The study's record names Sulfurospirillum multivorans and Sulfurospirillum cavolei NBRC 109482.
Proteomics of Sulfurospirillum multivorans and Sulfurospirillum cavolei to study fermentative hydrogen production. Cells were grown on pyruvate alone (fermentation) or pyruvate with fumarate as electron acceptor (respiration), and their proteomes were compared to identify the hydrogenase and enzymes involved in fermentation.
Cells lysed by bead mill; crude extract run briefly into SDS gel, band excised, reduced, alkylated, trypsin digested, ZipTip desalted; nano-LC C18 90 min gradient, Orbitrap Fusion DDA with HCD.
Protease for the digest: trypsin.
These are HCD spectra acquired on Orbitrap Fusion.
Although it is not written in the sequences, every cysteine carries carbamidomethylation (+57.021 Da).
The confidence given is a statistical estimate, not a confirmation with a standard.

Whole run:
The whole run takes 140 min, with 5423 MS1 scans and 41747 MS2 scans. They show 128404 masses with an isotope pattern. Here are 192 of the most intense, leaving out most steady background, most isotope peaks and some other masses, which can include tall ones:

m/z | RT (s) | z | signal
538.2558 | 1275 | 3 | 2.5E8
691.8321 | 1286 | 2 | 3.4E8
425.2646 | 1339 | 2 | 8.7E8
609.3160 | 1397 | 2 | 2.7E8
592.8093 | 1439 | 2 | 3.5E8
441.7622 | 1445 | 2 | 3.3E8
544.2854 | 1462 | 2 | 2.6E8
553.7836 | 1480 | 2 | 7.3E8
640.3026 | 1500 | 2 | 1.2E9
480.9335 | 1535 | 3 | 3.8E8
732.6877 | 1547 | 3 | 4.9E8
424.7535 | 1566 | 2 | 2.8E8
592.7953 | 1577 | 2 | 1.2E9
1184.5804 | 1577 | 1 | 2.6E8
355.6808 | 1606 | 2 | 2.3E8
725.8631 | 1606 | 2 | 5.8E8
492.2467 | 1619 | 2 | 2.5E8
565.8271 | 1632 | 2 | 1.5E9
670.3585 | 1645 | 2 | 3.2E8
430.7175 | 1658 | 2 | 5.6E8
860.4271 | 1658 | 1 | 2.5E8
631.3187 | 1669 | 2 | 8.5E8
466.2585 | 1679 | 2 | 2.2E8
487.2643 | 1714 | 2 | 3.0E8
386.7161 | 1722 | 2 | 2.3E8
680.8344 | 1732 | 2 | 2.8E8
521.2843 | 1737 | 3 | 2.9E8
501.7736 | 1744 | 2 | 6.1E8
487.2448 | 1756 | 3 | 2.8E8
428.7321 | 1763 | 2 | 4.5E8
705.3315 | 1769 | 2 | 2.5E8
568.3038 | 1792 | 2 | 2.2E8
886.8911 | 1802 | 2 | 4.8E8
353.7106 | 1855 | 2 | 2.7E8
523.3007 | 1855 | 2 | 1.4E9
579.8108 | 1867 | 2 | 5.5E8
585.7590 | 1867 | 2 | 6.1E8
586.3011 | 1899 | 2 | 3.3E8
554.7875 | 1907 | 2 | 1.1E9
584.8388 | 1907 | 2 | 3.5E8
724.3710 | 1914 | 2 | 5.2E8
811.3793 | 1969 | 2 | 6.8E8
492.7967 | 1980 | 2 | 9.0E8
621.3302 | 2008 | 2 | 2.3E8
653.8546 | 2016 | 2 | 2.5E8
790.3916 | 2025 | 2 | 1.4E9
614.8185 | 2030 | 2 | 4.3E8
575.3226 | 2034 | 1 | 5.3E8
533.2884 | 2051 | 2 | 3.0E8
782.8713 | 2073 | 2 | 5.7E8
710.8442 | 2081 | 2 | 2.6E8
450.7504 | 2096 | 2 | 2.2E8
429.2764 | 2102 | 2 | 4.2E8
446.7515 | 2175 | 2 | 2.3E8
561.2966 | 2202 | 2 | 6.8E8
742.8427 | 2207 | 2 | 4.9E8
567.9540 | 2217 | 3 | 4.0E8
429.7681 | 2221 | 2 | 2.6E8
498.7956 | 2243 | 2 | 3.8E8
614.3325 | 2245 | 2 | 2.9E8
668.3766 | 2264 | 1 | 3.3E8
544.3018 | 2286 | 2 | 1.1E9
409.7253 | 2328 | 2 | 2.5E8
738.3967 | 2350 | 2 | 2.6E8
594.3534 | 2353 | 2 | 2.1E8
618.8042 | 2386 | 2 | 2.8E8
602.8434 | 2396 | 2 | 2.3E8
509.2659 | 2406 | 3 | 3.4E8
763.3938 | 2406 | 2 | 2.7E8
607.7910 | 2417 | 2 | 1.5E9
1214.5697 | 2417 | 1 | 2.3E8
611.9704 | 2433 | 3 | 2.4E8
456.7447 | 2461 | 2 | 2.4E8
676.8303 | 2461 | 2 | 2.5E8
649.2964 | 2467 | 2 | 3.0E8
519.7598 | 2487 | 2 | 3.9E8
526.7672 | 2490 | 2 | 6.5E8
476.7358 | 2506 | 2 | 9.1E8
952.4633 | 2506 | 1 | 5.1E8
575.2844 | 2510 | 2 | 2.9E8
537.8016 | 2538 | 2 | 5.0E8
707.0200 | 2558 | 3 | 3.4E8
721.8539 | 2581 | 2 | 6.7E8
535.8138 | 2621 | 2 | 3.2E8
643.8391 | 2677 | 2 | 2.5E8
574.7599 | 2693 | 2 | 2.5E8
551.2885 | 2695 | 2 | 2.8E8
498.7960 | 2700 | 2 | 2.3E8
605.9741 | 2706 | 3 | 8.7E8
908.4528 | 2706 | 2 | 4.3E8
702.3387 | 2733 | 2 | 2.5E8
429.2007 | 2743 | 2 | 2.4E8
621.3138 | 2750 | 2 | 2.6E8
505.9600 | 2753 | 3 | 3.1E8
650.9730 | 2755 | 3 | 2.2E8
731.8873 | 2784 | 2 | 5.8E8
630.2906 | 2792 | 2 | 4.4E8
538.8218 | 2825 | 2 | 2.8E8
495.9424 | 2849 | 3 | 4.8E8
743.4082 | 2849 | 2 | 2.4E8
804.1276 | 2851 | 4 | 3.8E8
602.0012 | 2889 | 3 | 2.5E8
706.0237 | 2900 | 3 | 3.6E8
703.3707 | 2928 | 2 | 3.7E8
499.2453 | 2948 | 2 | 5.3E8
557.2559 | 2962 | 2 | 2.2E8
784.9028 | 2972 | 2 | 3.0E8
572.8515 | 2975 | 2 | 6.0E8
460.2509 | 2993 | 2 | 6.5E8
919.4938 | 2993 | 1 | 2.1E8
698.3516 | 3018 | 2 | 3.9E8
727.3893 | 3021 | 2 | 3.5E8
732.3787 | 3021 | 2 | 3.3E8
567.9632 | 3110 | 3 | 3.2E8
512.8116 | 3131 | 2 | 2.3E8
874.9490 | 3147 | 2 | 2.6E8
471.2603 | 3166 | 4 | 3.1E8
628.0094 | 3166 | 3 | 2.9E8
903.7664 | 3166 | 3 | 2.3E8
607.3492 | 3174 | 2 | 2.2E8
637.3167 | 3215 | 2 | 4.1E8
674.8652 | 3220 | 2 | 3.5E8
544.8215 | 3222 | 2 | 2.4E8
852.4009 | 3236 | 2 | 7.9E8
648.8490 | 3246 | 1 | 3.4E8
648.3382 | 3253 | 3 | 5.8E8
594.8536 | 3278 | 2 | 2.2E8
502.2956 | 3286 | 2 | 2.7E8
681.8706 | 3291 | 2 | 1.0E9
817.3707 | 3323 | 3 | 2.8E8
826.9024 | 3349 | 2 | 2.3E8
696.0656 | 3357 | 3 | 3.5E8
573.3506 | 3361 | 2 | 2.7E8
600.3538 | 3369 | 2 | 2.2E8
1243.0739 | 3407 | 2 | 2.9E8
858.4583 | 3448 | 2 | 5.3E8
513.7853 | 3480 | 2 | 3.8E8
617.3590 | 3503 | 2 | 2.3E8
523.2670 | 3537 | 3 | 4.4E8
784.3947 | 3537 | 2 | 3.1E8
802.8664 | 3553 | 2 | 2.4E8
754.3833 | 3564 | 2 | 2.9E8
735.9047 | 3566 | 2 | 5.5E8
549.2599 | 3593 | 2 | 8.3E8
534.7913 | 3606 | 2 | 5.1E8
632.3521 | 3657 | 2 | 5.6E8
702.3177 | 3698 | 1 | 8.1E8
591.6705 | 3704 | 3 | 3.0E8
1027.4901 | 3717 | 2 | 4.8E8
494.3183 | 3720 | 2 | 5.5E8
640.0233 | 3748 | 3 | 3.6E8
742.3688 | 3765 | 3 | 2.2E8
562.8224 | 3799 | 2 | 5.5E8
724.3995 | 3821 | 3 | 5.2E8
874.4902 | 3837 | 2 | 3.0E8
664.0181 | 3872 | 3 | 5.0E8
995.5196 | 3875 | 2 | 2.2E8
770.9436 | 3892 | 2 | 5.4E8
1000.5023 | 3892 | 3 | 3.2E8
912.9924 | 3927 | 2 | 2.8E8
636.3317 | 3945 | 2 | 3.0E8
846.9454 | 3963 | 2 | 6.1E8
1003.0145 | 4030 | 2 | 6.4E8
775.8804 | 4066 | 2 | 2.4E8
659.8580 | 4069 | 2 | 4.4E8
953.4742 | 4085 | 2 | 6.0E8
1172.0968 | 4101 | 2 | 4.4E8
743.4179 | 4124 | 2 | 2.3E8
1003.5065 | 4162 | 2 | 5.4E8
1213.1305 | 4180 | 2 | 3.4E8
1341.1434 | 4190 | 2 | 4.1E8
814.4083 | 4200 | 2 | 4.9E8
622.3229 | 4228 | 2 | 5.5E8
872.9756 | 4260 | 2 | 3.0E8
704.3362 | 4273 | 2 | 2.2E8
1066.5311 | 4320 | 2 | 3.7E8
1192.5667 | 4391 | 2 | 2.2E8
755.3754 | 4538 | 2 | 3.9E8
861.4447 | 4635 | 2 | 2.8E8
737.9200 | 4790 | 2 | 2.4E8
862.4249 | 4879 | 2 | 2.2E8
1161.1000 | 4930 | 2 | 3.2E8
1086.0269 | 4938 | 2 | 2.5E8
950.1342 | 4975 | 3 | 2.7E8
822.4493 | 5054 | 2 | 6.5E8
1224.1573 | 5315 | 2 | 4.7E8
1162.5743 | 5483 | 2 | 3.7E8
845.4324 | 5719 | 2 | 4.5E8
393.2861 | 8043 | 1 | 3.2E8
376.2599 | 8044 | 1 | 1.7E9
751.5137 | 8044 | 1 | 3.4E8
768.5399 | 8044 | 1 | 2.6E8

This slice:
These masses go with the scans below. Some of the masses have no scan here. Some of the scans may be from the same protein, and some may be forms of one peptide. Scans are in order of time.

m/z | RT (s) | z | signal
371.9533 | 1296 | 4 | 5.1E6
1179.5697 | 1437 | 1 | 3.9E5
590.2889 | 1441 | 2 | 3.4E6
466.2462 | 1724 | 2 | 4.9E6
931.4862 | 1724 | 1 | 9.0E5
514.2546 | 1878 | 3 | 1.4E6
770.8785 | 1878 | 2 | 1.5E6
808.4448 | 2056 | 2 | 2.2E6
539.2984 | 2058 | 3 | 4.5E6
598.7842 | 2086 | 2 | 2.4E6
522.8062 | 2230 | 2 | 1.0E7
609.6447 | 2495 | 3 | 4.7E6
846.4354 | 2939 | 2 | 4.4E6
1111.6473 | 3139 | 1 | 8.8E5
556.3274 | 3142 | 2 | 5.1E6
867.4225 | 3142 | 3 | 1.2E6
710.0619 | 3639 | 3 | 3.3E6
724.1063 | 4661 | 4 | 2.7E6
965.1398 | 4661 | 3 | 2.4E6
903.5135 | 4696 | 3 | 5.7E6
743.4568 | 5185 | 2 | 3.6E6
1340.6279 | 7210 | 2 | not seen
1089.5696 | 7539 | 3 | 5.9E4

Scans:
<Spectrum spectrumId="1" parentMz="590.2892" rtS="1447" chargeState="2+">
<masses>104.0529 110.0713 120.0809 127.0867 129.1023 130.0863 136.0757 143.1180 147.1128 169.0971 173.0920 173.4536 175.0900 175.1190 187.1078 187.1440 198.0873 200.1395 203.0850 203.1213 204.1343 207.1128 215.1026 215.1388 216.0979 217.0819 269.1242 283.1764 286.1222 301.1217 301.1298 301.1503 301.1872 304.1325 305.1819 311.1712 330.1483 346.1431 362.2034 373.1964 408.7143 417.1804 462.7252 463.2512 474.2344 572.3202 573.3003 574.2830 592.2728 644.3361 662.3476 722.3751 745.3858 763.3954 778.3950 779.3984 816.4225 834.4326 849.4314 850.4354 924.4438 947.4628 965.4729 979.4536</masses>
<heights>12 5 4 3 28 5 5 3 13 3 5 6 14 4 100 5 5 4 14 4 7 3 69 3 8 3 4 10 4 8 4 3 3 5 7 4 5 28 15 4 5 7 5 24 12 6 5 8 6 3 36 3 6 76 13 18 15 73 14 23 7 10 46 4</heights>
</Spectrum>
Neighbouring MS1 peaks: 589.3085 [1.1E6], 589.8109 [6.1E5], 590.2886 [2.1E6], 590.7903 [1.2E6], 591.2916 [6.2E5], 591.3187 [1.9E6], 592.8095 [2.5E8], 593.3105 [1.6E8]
Explained peaks: y1 = 147.1128, y2 = 204.1343, y3 = 305.1819, y4 = 362.2034, y5 = 463.2512, y7 = 662.3476, y8 = 763.3954, y9 = 834.4326, y10 = 965.4729, b2 = 215.1026, b3 = 346.1431, b4 = 417.1804, y1-18 = 129.1023, y1-17 = 130.0863, y6-18 = 573.3003, y6-17 = 574.2830, y7-18 = 644.3361, y8-18 = 745.3858, y8-18^2+ = 373.1964, y9-18 = 816.4225, y9-18^2+ = 408.7143, y10-18 = 947.4628, y10-18^2+ = 474.2344, a2 = 187.1078, internal AT = 173.0920, internal MA-28 = 175.0900, internal GTG-18 = 198.0873, internal MA = 203.0850, internal GTG = 216.0979, internal MAT-18 = 286.1222, internal TAQ = 301.1503, internal MAT = 304.1325, immonium M = 104.0529
Leading candidate: DVMATAQTGTGK, probability 99%

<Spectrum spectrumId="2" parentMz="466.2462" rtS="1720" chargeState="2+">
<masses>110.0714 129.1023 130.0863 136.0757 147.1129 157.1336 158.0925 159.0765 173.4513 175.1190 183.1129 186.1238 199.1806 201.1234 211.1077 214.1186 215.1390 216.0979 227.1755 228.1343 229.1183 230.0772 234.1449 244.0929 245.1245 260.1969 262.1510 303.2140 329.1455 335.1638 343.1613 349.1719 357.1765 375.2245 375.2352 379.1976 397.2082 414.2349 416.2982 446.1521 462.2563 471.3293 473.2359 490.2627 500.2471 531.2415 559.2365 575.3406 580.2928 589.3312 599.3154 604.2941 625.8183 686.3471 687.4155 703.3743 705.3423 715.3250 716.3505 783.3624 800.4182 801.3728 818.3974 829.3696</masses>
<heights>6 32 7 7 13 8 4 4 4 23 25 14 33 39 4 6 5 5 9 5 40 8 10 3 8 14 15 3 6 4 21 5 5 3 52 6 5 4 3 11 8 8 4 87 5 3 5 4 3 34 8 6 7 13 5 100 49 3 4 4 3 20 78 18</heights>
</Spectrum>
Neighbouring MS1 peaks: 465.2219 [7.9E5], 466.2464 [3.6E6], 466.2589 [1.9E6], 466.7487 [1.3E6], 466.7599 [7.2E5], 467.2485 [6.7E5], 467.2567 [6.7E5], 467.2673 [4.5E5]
Explained peaks: y1 = 175.1190, y2 = 262.1510, y3 = 375.2352, y4 = 490.2627, y5 = 589.3312, y6 = 703.3743, y7 = 818.3974, b2 = 229.1183, b3 = 343.1613, y1-17 = 158.0925, y2-17 = 245.1245, y4-17 = 473.2359, y6-17 = 686.3471, y7-17 = 801.3728, b2-18 = 211.1077, a2 = 201.1234, internal NV-28 = 186.1238, internal NV = 214.1186, internal DN = 230.0772, internal DNV = 329.1455
Leading candidate: LDNVDLSR, probability 99%

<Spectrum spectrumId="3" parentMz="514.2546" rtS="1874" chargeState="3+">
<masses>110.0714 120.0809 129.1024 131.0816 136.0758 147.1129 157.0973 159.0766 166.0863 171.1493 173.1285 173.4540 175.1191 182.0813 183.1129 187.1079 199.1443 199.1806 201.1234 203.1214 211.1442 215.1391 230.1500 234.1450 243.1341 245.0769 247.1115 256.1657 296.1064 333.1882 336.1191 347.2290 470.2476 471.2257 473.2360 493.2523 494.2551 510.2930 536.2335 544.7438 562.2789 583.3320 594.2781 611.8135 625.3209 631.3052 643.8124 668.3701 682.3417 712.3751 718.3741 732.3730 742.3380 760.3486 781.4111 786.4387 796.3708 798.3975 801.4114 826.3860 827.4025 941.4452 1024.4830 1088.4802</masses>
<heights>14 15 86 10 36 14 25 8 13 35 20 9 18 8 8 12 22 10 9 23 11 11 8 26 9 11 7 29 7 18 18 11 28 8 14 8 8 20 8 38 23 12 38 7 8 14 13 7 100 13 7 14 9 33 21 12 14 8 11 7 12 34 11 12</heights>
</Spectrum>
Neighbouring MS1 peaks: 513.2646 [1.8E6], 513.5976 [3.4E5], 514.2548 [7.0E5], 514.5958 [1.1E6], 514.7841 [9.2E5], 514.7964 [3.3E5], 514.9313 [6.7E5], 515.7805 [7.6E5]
Explained peaks: y1 = 147.1129, y2 = 234.1450, y3 = 347.2290, y4 = 510.2930, y5 = 625.3209, y6 = 682.3417, y7 = 781.4111, b2 = 230.1500, b6 = 631.3052, b7 = 760.3486, y1-18 = 129.1024, b7-18 = 742.3380, internal GDY = 336.1191, immonium Y = 136.0758
Leading candidate: TKQSADEVGDYLSK, probability 99%
Further peaks fit a co-eluting peptide: GVVVVM[+15.9949]NDEIHSAR, 3+, precursor 514.60. Ions: b2 = 157.0973, y1 = 175.1191, b3 = 256.1657, y3 = 333.1882, y4 = 470.2476, y5 = 583.3320, y6 = 712.3751, y7 = 827.4025, y8 = 941.4452, y9 = 1088.4802

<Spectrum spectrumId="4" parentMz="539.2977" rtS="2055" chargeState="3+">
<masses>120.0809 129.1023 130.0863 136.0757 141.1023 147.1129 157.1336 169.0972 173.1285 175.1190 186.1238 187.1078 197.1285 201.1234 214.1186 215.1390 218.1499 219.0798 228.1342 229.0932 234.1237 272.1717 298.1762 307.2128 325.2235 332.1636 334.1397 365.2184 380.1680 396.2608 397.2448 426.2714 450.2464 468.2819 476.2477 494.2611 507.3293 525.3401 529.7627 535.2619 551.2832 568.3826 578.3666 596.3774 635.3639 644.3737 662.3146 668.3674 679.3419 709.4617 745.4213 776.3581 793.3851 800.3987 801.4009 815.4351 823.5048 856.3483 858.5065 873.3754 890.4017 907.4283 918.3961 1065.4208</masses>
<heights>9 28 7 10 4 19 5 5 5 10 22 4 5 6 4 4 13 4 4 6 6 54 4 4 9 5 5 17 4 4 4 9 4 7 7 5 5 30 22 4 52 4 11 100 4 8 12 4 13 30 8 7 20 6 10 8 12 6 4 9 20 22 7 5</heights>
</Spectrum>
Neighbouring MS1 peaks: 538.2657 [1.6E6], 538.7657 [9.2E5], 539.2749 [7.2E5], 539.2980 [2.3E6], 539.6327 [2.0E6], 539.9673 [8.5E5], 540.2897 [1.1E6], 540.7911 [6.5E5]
Explained peaks: y1 = 147.1129, y2 = 218.1499, y3 = 365.2184, y4 = 494.2611, y5 = 551.2832, y6 = 679.3419, y7 = 793.3851, y8 = 907.4283, b3 = 325.2235, b4 = 426.2714, b5 = 525.3401, b6 = 596.3774, b7 = 709.4617, b8 = 823.5048, y1-18 = 129.1023, y1-17 = 130.0863, y2-17 = 201.1234, y4-18 = 476.2477, y6-17 = 662.3146, y7-17 = 776.3581, y8-17 = 890.4017, b3-18 = 307.2128, b5-18 = 507.3293, b6-18 = 578.3666, a6 = 568.3826, internal PV = 197.1285, internal IN = 228.1342, internal NN = 229.0932, internal PVT = 298.1762, internal GEF = 334.1397, internal PVTV = 397.2448, internal PVTVA = 468.2819, immonium F = 120.0809
Leading candidate: KPVTVAINNQGEFAK, probability 99%

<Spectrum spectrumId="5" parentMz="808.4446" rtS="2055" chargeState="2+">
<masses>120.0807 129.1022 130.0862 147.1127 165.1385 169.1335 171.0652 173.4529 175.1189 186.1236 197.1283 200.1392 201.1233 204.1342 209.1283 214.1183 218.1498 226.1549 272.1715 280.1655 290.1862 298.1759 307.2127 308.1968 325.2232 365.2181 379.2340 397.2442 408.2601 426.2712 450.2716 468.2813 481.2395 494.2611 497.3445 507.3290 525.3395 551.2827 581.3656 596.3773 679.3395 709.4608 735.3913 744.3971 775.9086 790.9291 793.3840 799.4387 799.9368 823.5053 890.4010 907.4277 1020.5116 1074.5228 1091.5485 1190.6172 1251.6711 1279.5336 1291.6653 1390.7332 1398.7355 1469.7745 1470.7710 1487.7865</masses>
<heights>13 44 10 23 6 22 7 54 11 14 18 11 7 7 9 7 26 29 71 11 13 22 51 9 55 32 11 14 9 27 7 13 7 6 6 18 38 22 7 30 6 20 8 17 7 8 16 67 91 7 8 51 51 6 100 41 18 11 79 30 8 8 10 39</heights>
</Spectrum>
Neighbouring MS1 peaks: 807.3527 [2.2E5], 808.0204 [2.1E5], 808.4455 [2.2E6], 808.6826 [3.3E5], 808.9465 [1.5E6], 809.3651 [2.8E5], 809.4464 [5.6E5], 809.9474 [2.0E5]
Same neutral mass as scan 4, at another charge and at about the same time. Shared peaks include scan 4's y1, y2, y3, y4, y5, y6, y7 and y8.
Explained peaks: y1 = 147.1127, y2 = 218.1498, y3 = 365.2181, y4 = 494.2611, y5 = 551.2827, y6 = 679.3395, y7 = 793.3840, y8 = 907.4277, y9 = 1020.5116, y10 = 1091.5485, y11 = 1190.6172, y12 = 1291.6653, y13 = 1390.7332, y14 = 1487.7865, y14^2+ = 744.3971, b2 = 226.1549, b3 = 325.2232, b4 = 426.2712, b5 = 525.3395, b6 = 596.3773, b7 = 709.4608, b8 = 823.5053, b12 = 1251.6711, b13 = 1398.7355, b14 = 1469.7745, b14^2+ = 735.3913, y1-18 = 129.1022, y1-17 = 130.0862, y2-18 = 200.1392, y2-17 = 201.1233, y8-17 = 890.4010, y10-17 = 1074.5228, y14-17 = 1470.7710, b2-17 = 209.1283, b3-18 = 307.2127, b3-17 = 308.1968, b4-18 = 408.2601, b5-18 = 507.3290, a5 = 497.3445, p-18^2+ = 799.4387, p-17^2+ = 799.9368, internal PV-28 = 169.1335, internal PV = 197.1283, internal PVT-18 = 280.1655, internal PVT = 298.1759, internal PVTV = 397.2442, internal PVTVA = 468.2813, internal PVTVAI = 581.3656, immonium F = 120.0807
Leading candidate: KPVTVAINNQGEFAK, probability 99%

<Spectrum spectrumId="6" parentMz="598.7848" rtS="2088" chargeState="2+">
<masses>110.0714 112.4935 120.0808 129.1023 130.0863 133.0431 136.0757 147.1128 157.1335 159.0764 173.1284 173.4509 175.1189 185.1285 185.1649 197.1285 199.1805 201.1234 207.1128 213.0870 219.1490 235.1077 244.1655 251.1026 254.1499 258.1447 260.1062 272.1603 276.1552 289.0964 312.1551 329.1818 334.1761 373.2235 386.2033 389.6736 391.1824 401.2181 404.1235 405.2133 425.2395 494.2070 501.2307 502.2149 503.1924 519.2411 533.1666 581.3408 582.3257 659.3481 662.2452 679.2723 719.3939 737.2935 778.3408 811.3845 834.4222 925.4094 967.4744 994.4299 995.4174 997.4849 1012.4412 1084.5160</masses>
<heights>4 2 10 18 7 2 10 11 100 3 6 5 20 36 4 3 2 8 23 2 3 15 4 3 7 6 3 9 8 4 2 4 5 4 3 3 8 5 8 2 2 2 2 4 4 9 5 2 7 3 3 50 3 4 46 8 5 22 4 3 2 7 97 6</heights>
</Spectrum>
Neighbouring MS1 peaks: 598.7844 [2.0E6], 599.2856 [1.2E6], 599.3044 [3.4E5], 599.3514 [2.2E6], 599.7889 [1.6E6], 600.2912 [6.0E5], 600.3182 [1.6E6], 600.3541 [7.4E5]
Explained peaks: y1 = 147.1128, y2 = 276.1552, y3 = 391.1824, y4 = 519.2411, y5 = 679.2723, y6 = 778.3408, y6^2+ = 389.6736, y7 = 925.4094, y8 = 1012.4412, b2 = 185.1285, b3 = 272.1603, y1-18 = 129.1023, y1-17 = 130.0863, y2-18 = 258.1447, y4-18 = 501.2307, y4-17 = 502.2149, y5-17 = 662.2452, y8-18 = 994.4299, y8-17 = 995.4174, b3-18 = 254.1499, b4-18 = 401.2181, a2 = 157.1335, a3 = 244.1655, internal IS-28 = 173.1284, internal IS = 201.1234, internal SF-28 = 207.1128, internal SF = 235.1077, internal VC = 260.1062, internal CQ = 289.0964, internal SFV = 334.1761, internal CQD = 404.1235, internal SFVC = 494.2070, internal VCQD = 503.1924, internal CQDE = 533.1666, immonium F = 120.0808, immonium C(cam) = 133.0431
Leading candidate: AISFVCQDEK, probability 99%

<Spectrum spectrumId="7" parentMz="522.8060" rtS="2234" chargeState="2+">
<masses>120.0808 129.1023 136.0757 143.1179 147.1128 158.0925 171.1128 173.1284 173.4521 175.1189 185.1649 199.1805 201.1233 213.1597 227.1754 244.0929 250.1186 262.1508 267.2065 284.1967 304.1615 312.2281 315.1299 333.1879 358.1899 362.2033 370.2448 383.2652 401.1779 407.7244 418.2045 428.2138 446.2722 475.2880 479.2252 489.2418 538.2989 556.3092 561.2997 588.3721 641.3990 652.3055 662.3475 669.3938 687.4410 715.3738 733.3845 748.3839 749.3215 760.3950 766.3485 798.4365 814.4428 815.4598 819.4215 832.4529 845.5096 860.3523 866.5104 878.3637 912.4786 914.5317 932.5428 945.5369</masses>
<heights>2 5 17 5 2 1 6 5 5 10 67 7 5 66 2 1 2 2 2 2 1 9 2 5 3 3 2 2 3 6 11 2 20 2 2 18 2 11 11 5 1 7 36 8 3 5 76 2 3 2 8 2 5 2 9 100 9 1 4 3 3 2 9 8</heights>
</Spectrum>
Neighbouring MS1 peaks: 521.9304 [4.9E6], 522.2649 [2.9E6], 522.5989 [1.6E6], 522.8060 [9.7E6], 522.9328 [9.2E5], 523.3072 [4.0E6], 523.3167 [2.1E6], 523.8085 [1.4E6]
Explained peaks: y1 = 175.1189, y2 = 262.1508, y3 = 333.1879, y4 = 446.2722, y5 = 561.2997, y6 = 662.3475, y7 = 733.3845, y8 = 832.4529, y9 = 945.5369, b2 = 213.1597, b3 = 312.2281, b4 = 383.2652, y1-17 = 158.0925, y7-18 = 715.3738, y7-18^2+ = 358.1899, y8-18 = 814.4428, y8-18^2+ = 407.7244, a2 = 185.1649, internal VA-28 = 143.1179, internal VA = 171.1128, internal LVA = 284.1967
Leading candidate: VLVATDIASR, probability 99%
Further peaks fit a co-eluting peptide: LSGTVLISGAK, 2+, precursor 523.32. Ions: y1 = 147.1128, b2 = 201.1233, y4 = 362.2033, y5 = 475.2880, y6 = 588.3721, y7 = 687.4410, y9 = 845.5096, y10 = 932.5428

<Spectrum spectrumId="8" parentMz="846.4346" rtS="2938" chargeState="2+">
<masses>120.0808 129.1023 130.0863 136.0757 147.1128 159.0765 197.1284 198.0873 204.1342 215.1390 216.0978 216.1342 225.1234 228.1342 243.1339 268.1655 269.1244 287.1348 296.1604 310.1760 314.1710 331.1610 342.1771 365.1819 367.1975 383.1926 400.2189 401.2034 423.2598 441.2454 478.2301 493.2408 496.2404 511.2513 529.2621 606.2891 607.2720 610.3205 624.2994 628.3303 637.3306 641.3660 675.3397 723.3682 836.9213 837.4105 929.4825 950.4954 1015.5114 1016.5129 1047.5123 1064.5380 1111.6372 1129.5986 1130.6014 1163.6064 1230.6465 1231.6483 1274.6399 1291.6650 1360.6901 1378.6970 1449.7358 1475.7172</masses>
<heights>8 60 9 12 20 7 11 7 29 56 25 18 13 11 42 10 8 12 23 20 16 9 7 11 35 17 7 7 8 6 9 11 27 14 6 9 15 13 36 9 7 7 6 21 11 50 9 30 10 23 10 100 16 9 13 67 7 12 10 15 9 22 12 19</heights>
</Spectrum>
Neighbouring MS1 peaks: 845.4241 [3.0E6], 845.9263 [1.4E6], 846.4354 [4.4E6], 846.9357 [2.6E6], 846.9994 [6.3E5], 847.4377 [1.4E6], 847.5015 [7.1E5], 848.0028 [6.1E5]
Explained peaks: y1 = 147.1128, y2 = 204.1342, y3 = 367.1975, y4 = 496.2404, y5 = 624.2994, y6 = 723.3682, y7 = 837.4105, y8 = 950.4954, y9 = 1064.5380, y10 = 1163.6064, y11 = 1291.6650, y12 = 1378.6970, y13 = 1449.7358, b2 = 243.1339, b3 = 314.1710, b4 = 401.2034, b5 = 529.2621, b6 = 628.3303, y1-18 = 129.1023, y1-17 = 130.0863, y4-18 = 478.2301, y5-18 = 606.2891, y5-17 = 607.2720, y9-17 = 1047.5123, y11-17 = 1274.6399, y11-18^2+ = 637.3306, y12-18 = 1360.6901, b2-18 = 225.1234, b3-18 = 296.1604, b4-18 = 383.1926, b5-18 = 511.2513, b6-18 = 610.3205, a2 = 215.1390, internal AS = 159.0765, internal SQ-18 = 198.0873, internal SQ = 216.0978, internal QV = 228.1342, internal ASQ-18 = 269.1244, internal ASQ = 287.1348, internal QVN = 342.1771, internal LASQ = 400.2189, internal VNLN = 441.2454, immonium Y = 136.0757
Leading candidate: ELASQVNLNVQEYGK, probability 99%

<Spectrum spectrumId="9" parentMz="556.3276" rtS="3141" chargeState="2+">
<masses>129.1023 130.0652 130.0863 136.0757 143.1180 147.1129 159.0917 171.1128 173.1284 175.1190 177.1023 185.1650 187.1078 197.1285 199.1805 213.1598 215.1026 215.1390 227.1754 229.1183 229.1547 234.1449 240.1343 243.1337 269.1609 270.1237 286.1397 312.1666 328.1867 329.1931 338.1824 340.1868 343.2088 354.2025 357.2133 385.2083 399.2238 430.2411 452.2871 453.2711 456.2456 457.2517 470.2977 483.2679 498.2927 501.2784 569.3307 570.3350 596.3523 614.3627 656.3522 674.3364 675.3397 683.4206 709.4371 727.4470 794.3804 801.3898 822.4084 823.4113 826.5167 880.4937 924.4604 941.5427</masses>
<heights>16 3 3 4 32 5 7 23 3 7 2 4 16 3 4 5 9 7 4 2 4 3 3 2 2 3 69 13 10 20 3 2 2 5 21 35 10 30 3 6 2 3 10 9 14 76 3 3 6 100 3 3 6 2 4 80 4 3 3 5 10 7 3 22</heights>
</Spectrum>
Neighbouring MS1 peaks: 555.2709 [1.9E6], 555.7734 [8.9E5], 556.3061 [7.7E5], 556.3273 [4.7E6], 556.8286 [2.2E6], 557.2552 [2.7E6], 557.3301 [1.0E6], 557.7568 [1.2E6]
Explained peaks: y1 = 175.1190, y3 = 329.1931, y4 = 430.2411, y5 = 501.2784, y6 = 614.3627, y7 = 727.4470, y8 = 826.5167, y9 = 941.5427, b2 = 171.1128, b3 = 286.1397, b4 = 385.2083, b5 = 498.2927, y3-17 = 312.1666, y5-18 = 483.2679, y6-18 = 596.3523, y7-18 = 709.4371, a2 = 143.1180, a4 = 357.2133, a5 = 470.2977, internal VL-28 = 185.1650, internal DV-28 = 187.1078, internal LI-28 = 199.1805, internal VL = 213.1598, internal DV = 215.1026, internal LI = 227.1754, internal ID = 229.1183, internal IDV = 328.1867
Leading candidate: GIDVLIATPGR, probability 99%

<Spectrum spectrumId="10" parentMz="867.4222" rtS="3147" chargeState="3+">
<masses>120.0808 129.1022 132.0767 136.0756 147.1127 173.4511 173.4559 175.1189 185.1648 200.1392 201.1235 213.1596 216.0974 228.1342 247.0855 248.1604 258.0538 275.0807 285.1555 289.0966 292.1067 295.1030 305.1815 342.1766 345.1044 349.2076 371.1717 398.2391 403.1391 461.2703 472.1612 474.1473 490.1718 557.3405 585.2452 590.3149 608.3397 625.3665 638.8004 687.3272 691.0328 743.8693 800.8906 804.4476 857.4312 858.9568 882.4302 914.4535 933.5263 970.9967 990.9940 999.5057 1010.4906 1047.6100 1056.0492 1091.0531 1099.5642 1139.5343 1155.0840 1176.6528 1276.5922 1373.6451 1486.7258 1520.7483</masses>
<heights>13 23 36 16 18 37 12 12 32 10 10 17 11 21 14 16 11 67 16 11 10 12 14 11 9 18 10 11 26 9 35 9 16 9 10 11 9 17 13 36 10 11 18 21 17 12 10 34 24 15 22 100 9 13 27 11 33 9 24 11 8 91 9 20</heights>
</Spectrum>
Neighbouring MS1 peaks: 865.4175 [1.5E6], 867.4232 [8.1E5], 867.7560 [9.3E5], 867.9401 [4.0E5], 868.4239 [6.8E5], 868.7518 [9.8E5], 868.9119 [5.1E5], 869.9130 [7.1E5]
Explained peaks: y1 = 147.1127, y2 = 248.1604, y3 = 349.2076, y8 = 882.4302, y9 = 1010.4906, y10 = 1139.5343, y11 = 1276.5922, y11^2+ = 638.8004, y12 = 1373.6451, y12^2+ = 687.3272, y13 = 1486.7258, y13^2+ = 743.8693, y14^2+ = 800.8906, y15^2+ = 857.4312, y16^2+ = 914.4535, y17^2+ = 970.9967, y18^2+ = 999.5057, y19^2+ = 1056.0492, y20^2+ = 1099.5642, b2 = 275.0807, b3 = 403.1391, b4 = 490.1718, y1-18 = 129.1022, y18-17^2+ = 990.9940, y20-17^2+ = 1091.0531, y21-17^2+ = 1155.0840, b2-17 = 258.0538, b4-18 = 472.1612, b5-18 = 585.2452, a2 = 247.0855, internal LN-28 = 200.1392, internal SI = 201.1235, internal QS = 216.0974, internal LN = 228.1342, internal GLN = 285.1555, internal CQ = 289.0966, internal NIN = 342.1766, internal IGLN = 398.2391, immonium F = 120.0808
Leading candidate: NCQSIGLNINLPHEQSGNQFTTK, probability 99%

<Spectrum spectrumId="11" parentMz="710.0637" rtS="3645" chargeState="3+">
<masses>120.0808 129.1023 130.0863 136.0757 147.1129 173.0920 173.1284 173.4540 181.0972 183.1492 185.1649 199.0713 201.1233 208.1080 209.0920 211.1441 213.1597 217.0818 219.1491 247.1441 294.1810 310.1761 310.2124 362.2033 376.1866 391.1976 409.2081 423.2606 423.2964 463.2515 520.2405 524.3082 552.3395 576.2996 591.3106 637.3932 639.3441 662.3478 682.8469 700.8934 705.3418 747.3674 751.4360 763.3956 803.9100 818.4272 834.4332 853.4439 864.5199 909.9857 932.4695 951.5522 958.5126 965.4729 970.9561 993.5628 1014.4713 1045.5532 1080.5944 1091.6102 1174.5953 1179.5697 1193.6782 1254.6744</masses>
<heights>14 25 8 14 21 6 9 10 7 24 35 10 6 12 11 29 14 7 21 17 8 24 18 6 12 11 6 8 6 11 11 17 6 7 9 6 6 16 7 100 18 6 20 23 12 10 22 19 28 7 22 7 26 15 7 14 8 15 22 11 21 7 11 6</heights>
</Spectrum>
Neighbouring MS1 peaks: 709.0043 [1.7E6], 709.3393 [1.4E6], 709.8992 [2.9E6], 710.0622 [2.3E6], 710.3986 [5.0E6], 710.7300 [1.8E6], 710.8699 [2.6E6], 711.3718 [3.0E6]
Against scan 1, this peptide measures about 948.61 Da heavier. The peaks in common include that scan's y1, y4, y5, y7, y8, y9 and y10.
Explained peaks: y1 = 147.1129, y4 = 362.2033, y5 = 463.2515, y6 = 591.3106, y7 = 662.3478, y8 = 763.3956, y9 = 834.4332, y10 = 965.4729, y12 = 1179.5697, y14^2+ = 682.8469, y15^2+ = 747.3674, y16^2+ = 803.9100, y17^2+ = 853.4439, y18^2+ = 909.9857, y19^2+ = 958.5126, y19^3+ = 639.3441, b2 = 213.1597, b3 = 310.2124, b4 = 423.2964, y1-18 = 129.1023, y1-17 = 130.0863, y4-17^2+ = 173.0920, y9-17^2+ = 409.2081, b10-17^2+ = 524.3082, a2 = 185.1649, internal PLVLE = 552.3395
Leading candidate: VIPLVLEGKDVMATAQTGTGK, probability 99%
Further peaks fit a co-eluting peptide: VFELNIEAVDGSK, 2+, precursor 710.87. Ions: b2 = 247.1441, b3 = 376.1866, y6 = 576.2996, y7 = 705.3418, y8 = 818.4272, y9 = 932.4695, y10 = 1045.5532, y11 = 1174.5953

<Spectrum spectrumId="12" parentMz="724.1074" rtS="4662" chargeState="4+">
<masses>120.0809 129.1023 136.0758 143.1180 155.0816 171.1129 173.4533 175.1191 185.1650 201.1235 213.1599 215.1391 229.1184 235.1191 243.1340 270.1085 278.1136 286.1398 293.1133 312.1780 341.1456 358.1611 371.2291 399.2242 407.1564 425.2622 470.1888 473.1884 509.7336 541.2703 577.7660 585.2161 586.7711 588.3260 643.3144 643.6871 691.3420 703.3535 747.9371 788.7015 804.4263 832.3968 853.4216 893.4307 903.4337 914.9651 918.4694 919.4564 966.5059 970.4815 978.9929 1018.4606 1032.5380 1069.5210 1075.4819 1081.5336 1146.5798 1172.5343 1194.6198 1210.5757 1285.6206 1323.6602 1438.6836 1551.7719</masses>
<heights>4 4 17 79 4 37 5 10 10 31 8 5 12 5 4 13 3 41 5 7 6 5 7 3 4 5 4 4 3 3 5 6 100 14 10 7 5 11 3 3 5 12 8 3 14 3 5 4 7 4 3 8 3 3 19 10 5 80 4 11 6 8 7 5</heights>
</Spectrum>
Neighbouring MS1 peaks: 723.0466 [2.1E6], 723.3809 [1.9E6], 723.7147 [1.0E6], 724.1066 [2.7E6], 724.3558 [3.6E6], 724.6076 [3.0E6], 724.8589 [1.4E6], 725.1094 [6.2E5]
Explained peaks: y1 = 175.1191, y2 = 312.1780, y3 = 425.2622, y4 = 588.3260, y5 = 703.3535, y6 = 832.3968, y7 = 903.4337, y8 = 1018.4606, y8^2+ = 509.7336, y9 = 1075.4819, y10 = 1172.5343, y10^2+ = 586.7711, y11 = 1285.6206, y11^2+ = 643.3144, y18^2+ = 1069.5210, b2 = 171.1129, b3 = 286.1398, b4 = 399.2242, y10-18^2+ = 577.7660, a2 = 143.1180, a4 = 371.2291, internal PG = 155.0816, internal VI-28 = 185.1650, internal LD-28 = 201.1235, internal VI = 213.1599, internal IE-28 = 215.1391, internal LD = 229.1184, internal PH = 235.1191, internal IE = 243.1340, internal PGD = 270.1085, internal NY = 278.1136, internal YE = 293.1133, internal PGDA = 341.1456, internal DIE = 358.1611, internal NYE = 407.1564, internal PGDAE = 470.1888, internal DIED = 473.1884, internal PGDAED = 585.2161, immonium Y = 136.0758
Leading candidate: GLDIEDLPHVINYELPGDAEDYLHR, probability 99%

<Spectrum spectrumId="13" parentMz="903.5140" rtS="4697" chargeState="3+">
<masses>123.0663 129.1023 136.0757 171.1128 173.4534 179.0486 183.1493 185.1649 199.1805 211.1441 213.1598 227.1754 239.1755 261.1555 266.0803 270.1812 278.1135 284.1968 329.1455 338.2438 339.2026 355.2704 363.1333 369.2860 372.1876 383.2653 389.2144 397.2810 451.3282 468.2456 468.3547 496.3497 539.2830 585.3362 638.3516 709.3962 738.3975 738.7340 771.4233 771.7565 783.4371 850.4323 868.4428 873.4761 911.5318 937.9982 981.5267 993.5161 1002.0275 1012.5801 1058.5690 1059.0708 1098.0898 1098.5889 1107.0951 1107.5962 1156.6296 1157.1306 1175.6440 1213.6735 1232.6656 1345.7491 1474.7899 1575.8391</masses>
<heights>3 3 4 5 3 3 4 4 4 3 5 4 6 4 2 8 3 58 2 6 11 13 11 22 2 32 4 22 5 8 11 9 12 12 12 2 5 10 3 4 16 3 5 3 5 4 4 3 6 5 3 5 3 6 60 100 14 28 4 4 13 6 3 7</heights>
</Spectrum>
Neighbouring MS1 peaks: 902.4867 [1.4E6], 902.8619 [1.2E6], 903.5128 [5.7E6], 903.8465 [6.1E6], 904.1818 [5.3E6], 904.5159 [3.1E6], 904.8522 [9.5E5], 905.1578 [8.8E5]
Explained peaks: y2 = 261.1555, y3 = 389.2144, y5 = 585.3362, y7 = 783.4371, y8 = 911.5318, y9 = 1012.5801, y10 = 1175.6440, y11 = 1232.6656, y12 = 1345.7491, y13 = 1474.7899, y14 = 1575.8391, y16^2+ = 873.4761, y17^2+ = 937.9982, y18^2+ = 1002.0275, y19^2+ = 1058.5690, y20^2+ = 1107.0951, y21^2+ = 1156.6296, b2 = 171.1128, b3 = 284.1968, b4 = 397.2810, b5 = 496.3497, y1-18 = 129.1023, y3-17 = 372.1876, y18-17^2+ = 993.5161, y20-18^2+ = 1098.0898, y20-17^2+ = 1098.5889, a4 = 369.2860, a5 = 468.3547, internal PL-28 = 183.1493, internal IV-28 = 185.1649, internal LI-28 = 199.1805, internal PL = 211.1441, internal IV = 213.1598, internal LI = 227.1754, internal QEA = 329.1455, internal PLQ = 339.2026, internal GLIV = 383.2653, internal PLQE = 468.2456, internal PLQEA = 539.2830, internal PLQEAV = 638.3516, immonium Y = 136.0757, y19^2+ 13C = 1059.0708, y20^2+ 13C = 1107.5962, y21^2+ 13C = 1157.1306
Leading candidate: LGLIVPLQEAVTELGYTKPTPVQNK, probability 99%

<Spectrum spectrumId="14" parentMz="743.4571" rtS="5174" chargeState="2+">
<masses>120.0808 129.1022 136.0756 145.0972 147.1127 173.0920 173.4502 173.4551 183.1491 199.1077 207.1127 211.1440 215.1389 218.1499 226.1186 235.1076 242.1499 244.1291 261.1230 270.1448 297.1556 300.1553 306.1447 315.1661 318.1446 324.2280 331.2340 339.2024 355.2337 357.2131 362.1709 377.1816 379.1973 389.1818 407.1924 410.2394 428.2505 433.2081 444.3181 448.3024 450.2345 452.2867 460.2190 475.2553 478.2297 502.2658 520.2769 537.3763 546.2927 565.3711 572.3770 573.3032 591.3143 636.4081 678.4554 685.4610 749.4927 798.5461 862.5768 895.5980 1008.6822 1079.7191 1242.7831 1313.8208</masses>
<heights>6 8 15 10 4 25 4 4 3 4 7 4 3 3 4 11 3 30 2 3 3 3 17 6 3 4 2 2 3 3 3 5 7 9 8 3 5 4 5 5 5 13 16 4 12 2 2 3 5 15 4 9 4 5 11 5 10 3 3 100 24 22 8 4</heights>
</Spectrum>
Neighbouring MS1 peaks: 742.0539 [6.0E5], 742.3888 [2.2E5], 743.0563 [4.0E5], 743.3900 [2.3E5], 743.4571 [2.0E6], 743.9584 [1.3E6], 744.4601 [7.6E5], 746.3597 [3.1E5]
Explained peaks: y1 = 147.1127, y2 = 218.1499, y3 = 331.2340, y4 = 444.3181, y5 = 572.3770, y6 = 685.4610, y7 = 798.5461, y8 = 895.5980, y8^2+ = 448.3024, y9 = 1008.6822, y10 = 1079.7191, y11 = 1242.7831, y12 = 1313.8208, b2 = 173.0920, b3 = 244.1291, b4 = 407.1924, b5 = 478.2297, b6 = 591.3143, y1-18 = 129.1022, b3-18 = 226.1186, b4-18 = 389.1818, b5-18 = 460.2190, b6-18 = 573.3032, a2 = 145.0972, a4 = 379.1973, a5 = 450.2345, internal LP-28 = 183.1491, internal AY-28 = 207.1127, internal LP = 211.1440, internal AY = 235.1076, internal LQ = 242.1499, internal AAY = 306.1447, internal LPL = 324.2280, internal LLQ = 355.2337, internal AAYA = 377.1816, internal PLLQ = 452.2867, internal PLLQI = 565.3711, internal PLLQIL = 678.4554, immonium Y = 136.0756
Leading candidate: TAAYALPLLQILAK, probability 99%

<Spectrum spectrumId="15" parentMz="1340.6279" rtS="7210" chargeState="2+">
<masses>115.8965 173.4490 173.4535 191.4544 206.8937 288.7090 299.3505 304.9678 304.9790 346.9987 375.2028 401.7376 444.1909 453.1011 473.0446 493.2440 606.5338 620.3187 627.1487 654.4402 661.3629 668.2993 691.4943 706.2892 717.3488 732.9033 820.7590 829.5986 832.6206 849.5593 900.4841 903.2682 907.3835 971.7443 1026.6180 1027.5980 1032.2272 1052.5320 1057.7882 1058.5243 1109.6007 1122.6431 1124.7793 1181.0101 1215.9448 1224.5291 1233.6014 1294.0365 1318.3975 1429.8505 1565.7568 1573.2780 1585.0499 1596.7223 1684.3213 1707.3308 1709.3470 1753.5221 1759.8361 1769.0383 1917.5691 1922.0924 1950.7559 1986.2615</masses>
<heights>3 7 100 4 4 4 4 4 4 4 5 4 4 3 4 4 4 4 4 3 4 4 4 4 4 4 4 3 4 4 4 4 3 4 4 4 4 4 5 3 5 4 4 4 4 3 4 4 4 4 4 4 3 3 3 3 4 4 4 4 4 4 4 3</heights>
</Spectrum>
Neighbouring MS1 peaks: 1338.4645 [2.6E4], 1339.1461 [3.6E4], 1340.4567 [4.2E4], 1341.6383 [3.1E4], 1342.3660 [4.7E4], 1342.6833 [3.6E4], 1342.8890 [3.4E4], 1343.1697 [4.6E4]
Explained peaks: no ion series assigned
Leading candidate: unidentified

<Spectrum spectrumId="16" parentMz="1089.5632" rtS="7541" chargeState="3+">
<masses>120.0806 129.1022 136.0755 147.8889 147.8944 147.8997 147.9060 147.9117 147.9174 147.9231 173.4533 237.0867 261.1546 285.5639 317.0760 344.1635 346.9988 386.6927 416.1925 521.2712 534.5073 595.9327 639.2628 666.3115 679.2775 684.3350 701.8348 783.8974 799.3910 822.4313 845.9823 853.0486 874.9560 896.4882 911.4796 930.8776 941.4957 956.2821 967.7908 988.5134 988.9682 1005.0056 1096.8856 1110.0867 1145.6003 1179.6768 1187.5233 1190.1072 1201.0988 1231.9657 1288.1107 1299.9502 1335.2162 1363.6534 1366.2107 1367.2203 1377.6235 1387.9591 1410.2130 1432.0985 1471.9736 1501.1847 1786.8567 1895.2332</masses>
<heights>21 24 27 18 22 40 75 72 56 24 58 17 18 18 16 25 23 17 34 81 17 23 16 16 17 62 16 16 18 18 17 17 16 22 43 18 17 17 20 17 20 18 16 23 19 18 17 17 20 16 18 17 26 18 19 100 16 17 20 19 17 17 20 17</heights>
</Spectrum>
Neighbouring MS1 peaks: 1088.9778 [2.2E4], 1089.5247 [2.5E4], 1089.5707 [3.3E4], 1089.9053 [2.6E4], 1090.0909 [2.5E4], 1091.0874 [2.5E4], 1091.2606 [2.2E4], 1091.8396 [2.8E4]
Explained peaks: no ion series assigned
Leading candidate: no confident match

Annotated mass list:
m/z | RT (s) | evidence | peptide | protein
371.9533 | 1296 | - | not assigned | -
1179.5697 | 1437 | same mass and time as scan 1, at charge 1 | DVMATAQTGTGK | rhlE2
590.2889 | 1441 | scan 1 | DVMATAQTGTGK | rhlE2
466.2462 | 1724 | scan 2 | LDNVDLSR | rhlE2
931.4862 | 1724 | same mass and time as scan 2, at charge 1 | LDNVDLSR | rhlE2
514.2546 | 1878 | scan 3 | TKQSADEVGDYLSK | rhlE2
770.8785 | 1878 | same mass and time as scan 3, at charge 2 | TKQSADEVGDYLSK | rhlE2
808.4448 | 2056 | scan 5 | KPVTVAINNQGEFAK | rhlE2
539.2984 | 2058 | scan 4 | KPVTVAINNQGEFAK | rhlE2
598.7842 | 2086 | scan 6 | AISFVCQDEK | rhlE2
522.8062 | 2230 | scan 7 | VLVATDIASR | rhlE2
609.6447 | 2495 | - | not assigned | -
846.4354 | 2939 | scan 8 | ELASQVNLNVQEYGK | rhlE2
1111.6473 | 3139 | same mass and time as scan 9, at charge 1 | GIDVLIATPGR | rhlE2
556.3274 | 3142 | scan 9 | GIDVLIATPGR | rhlE2
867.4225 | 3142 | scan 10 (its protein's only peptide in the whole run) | NCQSIGLNINLPHEQSGNQFTTK | Cytokinin riboside 5'-monophosphate phosphoribohydrolase (A0AA86ALG9) (rests on one peptide)
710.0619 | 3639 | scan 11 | VIPLVLEGKDVMATAQTGTGK | rhlE2
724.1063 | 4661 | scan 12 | GLDIEDLPHVINYELPGDAEDYLHR | rhlE2
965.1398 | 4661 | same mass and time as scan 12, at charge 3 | GLDIEDLPHVINYELPGDAEDYLHR | rhlE2
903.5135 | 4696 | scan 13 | LGLIVPLQEAVTELGYTKPTPVQNK | rhlE2
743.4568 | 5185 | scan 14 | TAAYALPLLQILAK | rhlE2
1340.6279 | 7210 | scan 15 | not assigned | -
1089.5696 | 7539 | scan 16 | not assigned | -

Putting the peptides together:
- Scans 1, 2, 3, 4, 5, 6, 7, 8, 9, 11, 12, 13 and 14: 12 peptides of ATP-dependent RNA helicase RhlE (rhlE2, A0AA86APU0). These scans cover residues 6-65, 86-100, 125-135, 142-149, 204-218, 254-267, 298-332 and 345-354 of its 437 residues.